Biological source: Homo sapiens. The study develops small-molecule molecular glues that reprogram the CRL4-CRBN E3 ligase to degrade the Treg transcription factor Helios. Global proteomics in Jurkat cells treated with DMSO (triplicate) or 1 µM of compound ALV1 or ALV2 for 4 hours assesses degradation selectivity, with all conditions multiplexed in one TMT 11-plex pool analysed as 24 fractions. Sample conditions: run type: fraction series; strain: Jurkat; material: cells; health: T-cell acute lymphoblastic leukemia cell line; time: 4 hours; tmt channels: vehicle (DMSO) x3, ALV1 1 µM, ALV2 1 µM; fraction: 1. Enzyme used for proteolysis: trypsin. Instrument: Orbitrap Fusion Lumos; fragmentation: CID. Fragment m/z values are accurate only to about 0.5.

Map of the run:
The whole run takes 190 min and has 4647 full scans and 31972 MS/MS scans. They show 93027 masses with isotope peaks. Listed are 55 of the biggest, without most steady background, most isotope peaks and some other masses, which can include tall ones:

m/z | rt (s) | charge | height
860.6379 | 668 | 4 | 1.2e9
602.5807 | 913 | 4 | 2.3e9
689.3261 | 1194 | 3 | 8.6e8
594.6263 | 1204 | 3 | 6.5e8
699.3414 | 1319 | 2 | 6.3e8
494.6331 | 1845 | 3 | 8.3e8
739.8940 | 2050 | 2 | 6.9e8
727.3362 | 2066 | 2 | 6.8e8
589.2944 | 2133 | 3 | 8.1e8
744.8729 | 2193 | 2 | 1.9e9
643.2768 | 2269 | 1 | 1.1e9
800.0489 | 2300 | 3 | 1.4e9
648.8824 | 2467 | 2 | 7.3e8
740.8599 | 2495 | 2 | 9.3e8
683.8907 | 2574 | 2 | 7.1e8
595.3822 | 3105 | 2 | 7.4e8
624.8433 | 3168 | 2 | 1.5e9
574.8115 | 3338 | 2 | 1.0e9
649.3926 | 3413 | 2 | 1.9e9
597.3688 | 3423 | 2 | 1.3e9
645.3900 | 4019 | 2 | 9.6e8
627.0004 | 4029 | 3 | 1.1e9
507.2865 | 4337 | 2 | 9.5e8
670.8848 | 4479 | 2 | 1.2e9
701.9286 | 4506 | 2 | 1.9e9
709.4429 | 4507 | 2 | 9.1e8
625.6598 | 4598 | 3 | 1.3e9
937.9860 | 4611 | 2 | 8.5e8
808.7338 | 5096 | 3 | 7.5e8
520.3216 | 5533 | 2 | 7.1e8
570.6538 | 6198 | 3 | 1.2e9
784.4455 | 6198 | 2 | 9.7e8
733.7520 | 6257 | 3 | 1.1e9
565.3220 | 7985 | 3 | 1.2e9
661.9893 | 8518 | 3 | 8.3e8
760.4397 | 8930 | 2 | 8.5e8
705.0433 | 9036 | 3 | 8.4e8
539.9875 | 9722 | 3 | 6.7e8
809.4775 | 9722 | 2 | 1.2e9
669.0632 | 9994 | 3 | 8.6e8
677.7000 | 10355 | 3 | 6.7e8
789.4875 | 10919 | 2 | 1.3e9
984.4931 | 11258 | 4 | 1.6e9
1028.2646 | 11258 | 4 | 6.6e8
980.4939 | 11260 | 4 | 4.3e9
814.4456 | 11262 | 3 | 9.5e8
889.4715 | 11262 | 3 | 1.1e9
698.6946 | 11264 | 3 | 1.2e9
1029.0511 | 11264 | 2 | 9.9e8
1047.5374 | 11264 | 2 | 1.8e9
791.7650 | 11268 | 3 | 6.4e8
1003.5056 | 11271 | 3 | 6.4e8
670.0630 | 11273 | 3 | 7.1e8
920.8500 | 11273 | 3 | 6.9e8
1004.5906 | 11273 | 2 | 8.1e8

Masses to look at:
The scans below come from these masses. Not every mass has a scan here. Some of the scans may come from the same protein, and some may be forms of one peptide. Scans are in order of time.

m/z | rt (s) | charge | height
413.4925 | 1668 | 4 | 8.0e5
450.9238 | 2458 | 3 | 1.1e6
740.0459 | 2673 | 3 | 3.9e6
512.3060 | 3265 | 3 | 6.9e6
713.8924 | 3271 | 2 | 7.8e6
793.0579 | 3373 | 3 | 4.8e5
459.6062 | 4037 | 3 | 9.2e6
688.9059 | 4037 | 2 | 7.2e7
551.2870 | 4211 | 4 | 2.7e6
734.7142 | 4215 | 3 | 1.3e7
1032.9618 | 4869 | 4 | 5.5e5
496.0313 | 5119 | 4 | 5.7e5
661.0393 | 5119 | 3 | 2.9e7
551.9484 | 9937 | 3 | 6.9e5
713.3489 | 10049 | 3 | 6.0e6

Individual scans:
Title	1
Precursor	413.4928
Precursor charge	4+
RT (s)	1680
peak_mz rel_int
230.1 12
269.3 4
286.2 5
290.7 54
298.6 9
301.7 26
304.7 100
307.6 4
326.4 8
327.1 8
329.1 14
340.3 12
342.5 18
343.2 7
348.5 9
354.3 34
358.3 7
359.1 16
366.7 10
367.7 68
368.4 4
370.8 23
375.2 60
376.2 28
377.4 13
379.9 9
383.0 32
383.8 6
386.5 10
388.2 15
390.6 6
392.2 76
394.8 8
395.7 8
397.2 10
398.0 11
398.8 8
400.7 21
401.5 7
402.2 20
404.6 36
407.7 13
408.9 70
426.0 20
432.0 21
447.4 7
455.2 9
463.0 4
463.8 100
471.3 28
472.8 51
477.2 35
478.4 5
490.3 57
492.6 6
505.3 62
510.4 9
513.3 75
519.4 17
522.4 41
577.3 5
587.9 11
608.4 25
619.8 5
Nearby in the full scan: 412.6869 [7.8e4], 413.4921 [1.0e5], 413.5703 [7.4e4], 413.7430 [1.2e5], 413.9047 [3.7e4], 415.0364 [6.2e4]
Leading candidate: [TMT6plex]-QIHVWSGHTK[TMT6plex]
ID confidence: 99%
Ion assignments:
| m/z | ion |
|---|---|
| 304.7 | b3^2 |
| 307.6 | y3^2 |
| 354.3 | b4^2 |
| 379.9 | y5^2 |
| 408.9 | precursor-18^4 |
| 447.4 | b5^2 |
| 471.3 | b2 |
| 472.8 | y6^2 |
| 477.2 | y2 |
| 478.4 | y2 M+1 |
| 519.4 | b7^2 |
| 522.4 | y7^2 |
| 587.9 | b8^2 |
| 608.4 | b3 |

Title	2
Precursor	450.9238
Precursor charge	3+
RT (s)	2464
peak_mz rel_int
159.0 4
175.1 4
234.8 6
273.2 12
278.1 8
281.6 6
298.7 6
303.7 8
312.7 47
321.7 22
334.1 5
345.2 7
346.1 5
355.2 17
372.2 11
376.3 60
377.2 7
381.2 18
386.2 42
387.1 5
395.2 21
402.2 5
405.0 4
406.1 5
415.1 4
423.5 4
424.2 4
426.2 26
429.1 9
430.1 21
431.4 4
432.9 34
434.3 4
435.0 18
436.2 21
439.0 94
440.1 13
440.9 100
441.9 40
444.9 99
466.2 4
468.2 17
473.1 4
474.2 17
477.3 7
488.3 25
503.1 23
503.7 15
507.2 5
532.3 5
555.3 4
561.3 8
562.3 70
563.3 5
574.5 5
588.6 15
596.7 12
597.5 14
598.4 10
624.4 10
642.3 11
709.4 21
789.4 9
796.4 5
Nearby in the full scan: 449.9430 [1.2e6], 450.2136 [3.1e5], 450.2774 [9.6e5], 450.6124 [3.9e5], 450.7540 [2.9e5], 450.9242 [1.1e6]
Leading candidate: [TMT6plex]-THSSFWK[TMT6plex]
ID confidence: 95%
Ion assignments:
| m/z | ion |
|---|---|
| 159.0 | imm(W) |
| 312.7 | b4-18^2 |
| 321.7 | b4^2 |
| 355.2 | y3^2 |
| 376.3 | y1 |
| 377.2 | y1 M+1 |
| 386.2 | b5-18^2 |
| 395.2 | b5^2 |
| 444.9 | precursor-18^3 |
| 468.2 | b2 |
| 488.3 | b6^2 |
| 555.3 | b3 |
| 562.3 | y2 |
| 563.3 | y2 M+1 |
| 624.4 | b4-18 |
| 642.3 | b4 |
| 709.4 | y3 |
| 789.4 | b5 |
| 796.4 | y4 |

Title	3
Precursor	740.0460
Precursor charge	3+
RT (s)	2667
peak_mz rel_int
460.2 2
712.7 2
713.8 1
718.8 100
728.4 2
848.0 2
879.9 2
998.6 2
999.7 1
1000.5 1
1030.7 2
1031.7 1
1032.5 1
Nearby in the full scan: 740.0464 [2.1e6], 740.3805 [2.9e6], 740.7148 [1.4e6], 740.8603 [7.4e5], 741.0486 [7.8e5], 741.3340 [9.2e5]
Leading candidate: [TMT6plex]-DDGSSM[Oxidation]SFYVRPSPAK[TMT6plex]
ID confidence: 60%
Ion assignments:
| m/z | ion |
|---|---|
| 460.2 | b2 |
| 728.4 | y5 |
| 879.9 | y14^2 |

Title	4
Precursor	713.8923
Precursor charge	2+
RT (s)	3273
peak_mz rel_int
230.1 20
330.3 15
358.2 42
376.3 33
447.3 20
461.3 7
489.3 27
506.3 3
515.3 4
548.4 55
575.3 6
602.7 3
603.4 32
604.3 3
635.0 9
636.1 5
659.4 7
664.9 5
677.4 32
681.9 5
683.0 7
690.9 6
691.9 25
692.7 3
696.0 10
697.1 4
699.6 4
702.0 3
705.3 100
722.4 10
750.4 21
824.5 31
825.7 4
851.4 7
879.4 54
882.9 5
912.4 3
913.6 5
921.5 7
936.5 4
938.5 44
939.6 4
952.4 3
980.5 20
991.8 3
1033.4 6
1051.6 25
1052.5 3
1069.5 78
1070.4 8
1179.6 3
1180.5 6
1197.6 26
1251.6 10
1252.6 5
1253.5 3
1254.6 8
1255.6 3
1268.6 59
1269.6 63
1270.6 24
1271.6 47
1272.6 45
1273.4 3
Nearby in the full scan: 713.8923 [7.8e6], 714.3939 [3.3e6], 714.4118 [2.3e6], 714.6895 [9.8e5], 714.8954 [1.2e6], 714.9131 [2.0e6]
Leading candidate: [TMT6plex]-QMNFETAK[TMT6plex]
ID confidence: 99%
Ion assignments:
| m/z | ion |
|---|---|
| 330.3 | a1 |
| 358.2 | b1 |
| 376.3 | y1 |
| 447.3 | y2 |
| 461.3 | a2 |
| 489.3 | b2 |
| 548.4 | y3 |
| 575.3 | a3 |
| 603.4 | b3 |
| 604.3 | b3 M+1 |
| 659.4 | y4-18 |
| 677.4 | y4 |
| 705.3 | precursor-18^2 |
| 722.4 | a4 |
| 750.4 | b4 |
| 824.5 | y5 |
| 825.7 | y5 M+1 |
| 851.4 | a5 |
| 879.4 | b5 |
| 921.5 | y6-17 |
| 938.5 | y6 |
| 939.6 | y6 M+1 |
| 980.5 | b6 |
| 1033.4 | b7-18 |
| 1051.6 | b7 |
| 1069.5 | y7 |
| 1070.4 | y7 M+1 |

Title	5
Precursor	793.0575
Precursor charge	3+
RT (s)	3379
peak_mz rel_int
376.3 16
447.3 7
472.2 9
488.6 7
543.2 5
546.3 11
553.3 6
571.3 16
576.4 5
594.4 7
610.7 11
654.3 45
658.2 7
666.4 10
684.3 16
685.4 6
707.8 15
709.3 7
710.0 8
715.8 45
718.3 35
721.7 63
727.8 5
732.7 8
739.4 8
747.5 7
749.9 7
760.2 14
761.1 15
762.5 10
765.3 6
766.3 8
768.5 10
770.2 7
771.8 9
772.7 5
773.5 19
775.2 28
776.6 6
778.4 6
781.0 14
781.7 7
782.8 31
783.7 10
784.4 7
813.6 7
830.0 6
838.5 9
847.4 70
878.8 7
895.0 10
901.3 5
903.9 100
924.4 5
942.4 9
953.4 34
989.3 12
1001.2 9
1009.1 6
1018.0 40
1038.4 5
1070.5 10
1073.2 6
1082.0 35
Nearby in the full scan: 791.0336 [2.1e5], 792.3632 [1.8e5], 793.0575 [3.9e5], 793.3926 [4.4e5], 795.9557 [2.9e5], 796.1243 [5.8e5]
Leading candidate: TIQEVLEEQSEDEDREAK[TMT6plex]
ID confidence: 99%
Ion assignments:
| m/z | ion |
|---|---|
| 376.3 | y1 |
| 447.3 | y2 |
| 472.2 | b4 |
| 546.3 | y7^2 |
| 553.3 | b5-18 |
| 571.3 | b5 |
| 576.4 | y3 |
| 610.7 | y8^2 |
| 654.3 | y9^2 |
| 666.4 | b6-18 |
| 684.3 | b6 |
| 685.4 | b6 M+1 |
| 718.3 | y10^2 |
| 721.7 | y16^3 |
| 782.8 | y11^2 |
| 813.6 | b7 |
| 838.5 | y12-18^2 |
| 847.4 | y5 or y12^2 |
| 895.0 | y13-18^2 |
| 901.3 | b15^2 |
| 903.9 | y13^2 |
| 924.4 | b8-18 |
| 942.4 | b8 |
| 953.4 | y14^2 |
| 1001.2 | b17^2 |
| 1018.0 | y15^2 |
| 1070.5 | b9 |
| 1082.0 | y16^2 |

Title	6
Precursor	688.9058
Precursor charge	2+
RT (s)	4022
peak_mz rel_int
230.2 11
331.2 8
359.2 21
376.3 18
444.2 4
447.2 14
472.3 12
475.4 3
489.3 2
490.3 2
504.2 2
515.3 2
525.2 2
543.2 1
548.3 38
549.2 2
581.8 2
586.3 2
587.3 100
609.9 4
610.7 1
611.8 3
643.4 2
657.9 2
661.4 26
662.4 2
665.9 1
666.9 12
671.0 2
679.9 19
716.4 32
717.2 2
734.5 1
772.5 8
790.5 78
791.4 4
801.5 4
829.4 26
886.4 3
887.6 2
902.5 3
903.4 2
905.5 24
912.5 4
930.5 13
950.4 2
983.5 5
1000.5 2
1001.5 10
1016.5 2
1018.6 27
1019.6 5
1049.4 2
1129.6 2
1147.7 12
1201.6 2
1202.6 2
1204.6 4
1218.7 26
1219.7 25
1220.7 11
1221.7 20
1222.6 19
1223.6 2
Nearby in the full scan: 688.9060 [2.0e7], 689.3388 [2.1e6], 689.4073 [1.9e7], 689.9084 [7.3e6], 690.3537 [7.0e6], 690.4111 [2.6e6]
Leading candidate: [TMT6plex]-ELDEITAK[TMT6plex]
ID confidence: 99%
Ion assignments:
| m/z | ion |
|---|---|
| 331.2 | a1 |
| 359.2 | b1 |
| 376.3 | y1 |
| 447.2 | y2 |
| 472.3 | b2 |
| 548.3 | y3 |
| 549.2 | y3 M+1 |
| 587.3 | b3 |
| 661.4 | y4 |
| 662.4 | y4 M+1 |
| 679.9 | precursor-18^2 |
| 716.4 | b4 |
| 717.2 | b4 M+1 |
| 772.5 | y5-18 |
| 790.5 | y5 |
| 791.4 | y5 M+1 |
| 801.5 | a5 |
| 829.4 | b5 |
| 902.5 | a6 |
| 905.5 | y6 |
| 912.5 | b6-18 |
| 930.5 | b6 |
| 983.5 | b7-18 |
| 1001.5 | b7 |
| 1018.6 | y7 |
| 1019.6 | y7 M+1 |

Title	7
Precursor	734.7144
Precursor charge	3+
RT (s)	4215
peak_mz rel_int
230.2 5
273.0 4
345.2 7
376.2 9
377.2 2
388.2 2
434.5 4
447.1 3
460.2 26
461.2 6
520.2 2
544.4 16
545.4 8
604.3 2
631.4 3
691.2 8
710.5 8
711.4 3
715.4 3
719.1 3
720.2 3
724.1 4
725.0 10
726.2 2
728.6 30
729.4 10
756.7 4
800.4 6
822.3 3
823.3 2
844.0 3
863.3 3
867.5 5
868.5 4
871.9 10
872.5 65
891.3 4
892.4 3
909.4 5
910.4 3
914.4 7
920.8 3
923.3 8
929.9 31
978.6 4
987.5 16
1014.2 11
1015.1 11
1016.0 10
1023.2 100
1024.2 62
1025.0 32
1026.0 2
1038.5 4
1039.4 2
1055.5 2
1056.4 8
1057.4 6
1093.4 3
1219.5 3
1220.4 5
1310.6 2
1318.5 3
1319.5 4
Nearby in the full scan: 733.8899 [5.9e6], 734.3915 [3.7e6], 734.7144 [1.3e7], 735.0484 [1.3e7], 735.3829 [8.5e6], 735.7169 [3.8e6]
Leading candidate: [TMT6plex]-DDGSSMSFYVRPSPAK[TMT6plex]
ID confidence: 99%
Ion assignments:
| m/z | ion |
|---|---|
| 345.2 | b1 |
| 376.2 | y1 |
| 377.2 | y1 M+1 |
| 460.2 | b2 |
| 461.2 | b2 M+1 |
| 544.4 | y3 |
| 604.3 | b4 |
| 631.4 | y4 |
| 691.2 | b5 or y10^2 |
| 728.6 | y5 |
| 729.4 | y5 M+1 |
| 756.7 | y11^2 |
| 822.3 | b6 |
| 867.5 | y6-17 |
| 871.9 | y14^2 |
| 891.3 | b7-18 |
| 892.4 | b7-18 M+1 |
| 909.4 | b7 |
| 910.4 | b7 M+1 |
| 929.9 | y15^2 |
| 1038.5 | b8-18 |
| 1039.4 | b8-18 M+1 |
| 1056.4 | b8 |
| 1057.4 | b8 M+1 |
| 1219.5 | b9 |
| 1318.5 | b10 |

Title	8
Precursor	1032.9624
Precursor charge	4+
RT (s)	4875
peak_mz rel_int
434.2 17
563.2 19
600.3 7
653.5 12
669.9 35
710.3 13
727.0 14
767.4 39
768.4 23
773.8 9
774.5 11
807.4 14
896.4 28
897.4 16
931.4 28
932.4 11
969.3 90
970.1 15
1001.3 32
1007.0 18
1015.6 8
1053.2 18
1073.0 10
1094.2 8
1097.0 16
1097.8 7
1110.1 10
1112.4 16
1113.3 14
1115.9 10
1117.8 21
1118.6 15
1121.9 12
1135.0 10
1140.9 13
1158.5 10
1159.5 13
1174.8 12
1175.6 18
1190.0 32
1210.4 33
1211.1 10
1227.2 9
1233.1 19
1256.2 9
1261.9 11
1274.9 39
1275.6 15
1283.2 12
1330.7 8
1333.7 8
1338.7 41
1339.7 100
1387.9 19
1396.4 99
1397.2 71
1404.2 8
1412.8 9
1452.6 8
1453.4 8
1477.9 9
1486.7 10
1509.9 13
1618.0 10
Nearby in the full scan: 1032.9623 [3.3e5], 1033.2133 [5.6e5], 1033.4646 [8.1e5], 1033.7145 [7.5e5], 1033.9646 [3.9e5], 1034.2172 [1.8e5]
Leading candidate: [TMT6plex]-QEISEDVQFGTTSERPAENAEENPESEEGFESGDR
ID confidence: 99%
Ion assignments:
| m/z | ion |
|---|---|
| 434.2 | y4 |
| 563.2 | y5 |
| 600.3 | b3 |
| 669.9 | y12^2 |
| 710.3 | y6 |
| 727.0 | y13^2 |
| 767.4 | y7 |
| 768.4 | y7 M+1 |
| 896.4 | y8 |
| 897.4 | y8 M+1 |
| 931.4 | b6 |
| 932.4 | b6 M+1 |
| 969.3 | b15^2 |
| 1053.2 | b17^2 |
| 1097.0 | y20^2 |
| 1112.4 | y10 |
| 1113.3 | y10 M+1 |
| 1117.8 | b18^2 |
| 1158.5 | b8 |
| 1174.8 | b19^2 |
| 1210.4 | b20^2 |
| 1274.9 | b21^2 |
| 1283.2 | y23^2 |
| 1333.7 | y24^2 |
| 1338.7 | y12 or b22^2 |
| 1396.4 | b23^2 |
| 1412.8 | y26^2 |
| 1452.6 | y13 |
| 1453.4 | y13 M+1 |

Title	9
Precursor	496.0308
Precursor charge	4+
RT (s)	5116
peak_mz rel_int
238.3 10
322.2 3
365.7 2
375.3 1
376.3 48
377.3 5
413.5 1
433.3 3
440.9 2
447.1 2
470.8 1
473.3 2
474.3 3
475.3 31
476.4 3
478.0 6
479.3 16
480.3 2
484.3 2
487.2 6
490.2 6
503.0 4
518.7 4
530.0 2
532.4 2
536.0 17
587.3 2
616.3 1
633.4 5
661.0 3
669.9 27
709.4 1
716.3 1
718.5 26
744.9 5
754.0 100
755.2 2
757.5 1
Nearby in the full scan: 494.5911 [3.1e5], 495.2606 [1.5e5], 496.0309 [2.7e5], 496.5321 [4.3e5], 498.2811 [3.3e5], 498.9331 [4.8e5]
Leading candidate: [TMT6plex]-EDLETGVHLDPAVK[TMT6plex]
ID confidence: 99%
Ion assignments:
| m/z | ion |
|---|---|
| 238.3 | y2^2 |
| 322.2 | y4^2 |
| 376.3 | y1 |
| 377.3 | y1 M+1 |
| 474.3 | b2 |
| 475.3 | y2 |
| 476.4 | y2 M+1 |
| 487.2 | b7^2 |
| 633.4 | y10^2 |
| 661.0 | b10-18^2 |
| 669.9 | b10^2 |
| 718.5 | b11^2 |
| 744.9 | b12-18^2 |
| 754.0 | b12^2 |

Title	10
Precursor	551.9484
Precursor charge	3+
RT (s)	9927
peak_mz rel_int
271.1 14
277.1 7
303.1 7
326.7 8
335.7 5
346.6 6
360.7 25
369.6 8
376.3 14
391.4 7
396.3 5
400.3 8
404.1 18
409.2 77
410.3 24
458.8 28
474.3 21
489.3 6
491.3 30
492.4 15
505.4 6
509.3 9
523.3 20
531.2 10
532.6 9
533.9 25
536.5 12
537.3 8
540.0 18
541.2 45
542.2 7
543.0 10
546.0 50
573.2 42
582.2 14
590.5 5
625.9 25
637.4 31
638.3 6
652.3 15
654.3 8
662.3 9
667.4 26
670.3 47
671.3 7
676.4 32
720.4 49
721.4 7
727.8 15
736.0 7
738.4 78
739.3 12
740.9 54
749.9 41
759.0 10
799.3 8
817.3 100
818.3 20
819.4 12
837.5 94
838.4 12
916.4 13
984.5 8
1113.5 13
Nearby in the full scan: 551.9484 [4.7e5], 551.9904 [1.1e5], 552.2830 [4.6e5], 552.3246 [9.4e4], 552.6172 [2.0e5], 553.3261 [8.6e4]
Leading candidate: [TMT6plex]-IMYTVFEHTFH
ID confidence: 99%
Ion assignments:
| m/z | ion |
|---|---|
| 271.1 | y4^2 |
| 303.1 | y2 |
| 326.7 | y5-18^2 |
| 335.7 | y5^2 |
| 400.3 | y6-18^2 |
| 404.1 | y3 |
| 409.2 | y6^2 |
| 458.8 | y7^2 |
| 474.3 | b2 |
| 509.3 | y8^2 |
| 541.2 | y4 |
| 542.2 | y4 M+1 |
| 546.0 | precursor-18^3 |
| 625.9 | b8^2 |
| 637.4 | b3 |
| 638.3 | b3 M+1 |
| 652.3 | y5-18 |
| 667.4 | b9-18^2 |
| 670.3 | y5 |
| 671.3 | y5 M+1 |
| 676.4 | b9^2 |
| 720.4 | b4-18 |
| 721.4 | b4-18 M+1 |
| 738.4 | b4 |
| 739.3 | b4 M+1 |
| 740.9 | b10-18^2 |
| 749.9 | b10^2 |
| 799.3 | y6-18 |
| 817.3 | y6 |
| 818.3 | y6 M+1 |
| 837.5 | b5 |
| 838.4 | b5 M+1 |
| 916.4 | y7 |
| 984.5 | b6 |
| 1113.5 | b7 |

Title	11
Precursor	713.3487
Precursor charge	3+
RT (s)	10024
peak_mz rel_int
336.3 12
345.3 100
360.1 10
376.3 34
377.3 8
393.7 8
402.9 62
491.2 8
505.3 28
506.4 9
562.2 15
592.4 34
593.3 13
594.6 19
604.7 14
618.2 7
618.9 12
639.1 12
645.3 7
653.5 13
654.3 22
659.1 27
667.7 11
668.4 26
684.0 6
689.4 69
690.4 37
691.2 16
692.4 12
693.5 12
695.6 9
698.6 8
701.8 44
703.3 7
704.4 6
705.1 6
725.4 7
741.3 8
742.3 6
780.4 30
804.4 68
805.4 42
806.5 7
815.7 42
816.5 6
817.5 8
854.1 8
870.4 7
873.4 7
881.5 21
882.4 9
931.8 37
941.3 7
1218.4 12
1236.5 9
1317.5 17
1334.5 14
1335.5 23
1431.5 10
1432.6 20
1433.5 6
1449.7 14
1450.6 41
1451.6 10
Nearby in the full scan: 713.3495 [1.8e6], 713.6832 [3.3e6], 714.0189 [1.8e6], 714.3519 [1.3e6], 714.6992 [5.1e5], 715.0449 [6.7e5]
Leading candidate: EFTMAEIEHFVDPSEK[TMT6plex]
ID confidence: 99%
Ion assignments:
| m/z | ion |
|---|---|
| 345.3 | y4^2 |
| 360.1 | b3-18 |
| 376.3 | y1 |
| 377.3 | y1 M+1 |
| 402.9 | y5^2 |
| 491.2 | b4-18 |
| 505.3 | y2 |
| 506.4 | y2 M+1 |
| 562.2 | b5-18 |
| 592.4 | y3 |
| 593.3 | y3 M+1 |
| 594.6 | y8^2 |
| 618.2 | b10^2 |
| 659.1 | y9^2 or b11-18^2 |
| 667.7 | b11^2 |
| 689.4 | y4 |
| 690.4 | y4 M+1 |
| 725.4 | b12^2 |
| 780.4 | y11^2 |
| 804.4 | y5 |
| 805.4 | y5 M+1 |
| 815.7 | y12^2 |
| 817.5 | b14^2 |
| 931.8 | y14^2 |
| 1334.5 | b11 |
| 1449.7 | b12 |

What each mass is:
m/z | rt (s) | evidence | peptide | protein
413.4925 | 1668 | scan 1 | [TMT6plex]-QIHVWSGHTK[TMT6plex] | CDC40
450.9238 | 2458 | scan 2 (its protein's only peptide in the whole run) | [TMT6plex]-THSSFWK[TMT6plex] | ZSCAN25 (rests on one peptide)
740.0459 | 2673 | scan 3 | [TMT6plex]-DDGSSM[Oxidation]SFYVRPSPAK[TMT6plex] (uncertain) | TERF2IP, if the peptide is right
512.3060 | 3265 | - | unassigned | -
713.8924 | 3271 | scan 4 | [TMT6plex]-QMNFETAK[TMT6plex] | VDAC1
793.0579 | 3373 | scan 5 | TIQEVLEEQSEDEDREAK[TMT6plex] | LIG1
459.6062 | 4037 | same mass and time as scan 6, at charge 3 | [TMT6plex]-ELDEITAK[TMT6plex] | CDC40
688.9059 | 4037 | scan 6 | [TMT6plex]-ELDEITAK[TMT6plex] | CDC40
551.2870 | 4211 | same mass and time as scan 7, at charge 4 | [TMT6plex]-DDGSSMSFYVRPSPAK[TMT6plex] | TERF2IP
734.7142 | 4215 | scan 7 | [TMT6plex]-DDGSSMSFYVRPSPAK[TMT6plex] | TERF2IP
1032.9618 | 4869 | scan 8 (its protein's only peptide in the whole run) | [TMT6plex]-QEISEDVQFGTTSERPAENAEENPESEEGFESGDR | ZNF436 (rests on one peptide)
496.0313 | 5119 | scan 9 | [TMT6plex]-EDLETGVHLDPAVK[TMT6plex] | CDC40
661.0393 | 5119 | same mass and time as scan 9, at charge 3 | [TMT6plex]-EDLETGVHLDPAVK[TMT6plex] | CDC40
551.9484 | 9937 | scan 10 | [TMT6plex]-IMYTVFEHTFH | GARS1
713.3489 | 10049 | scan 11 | EFTMAEIEHFVDPSEK[TMT6plex] | GARS1

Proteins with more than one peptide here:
- Scans 1, 6 and 9: 3 peptides of Pre-mRNA-processing factor 17 (CDC40, O60508). These scans cover residues 64-77, 215-222 and 280-289 of its 579 residues.
- Scans 10 and 11: 2 peptides of Glycine--tRNA ligase (GARS1, P41250). These scans cover residues 345-360 and 584-594 of its 739 residues.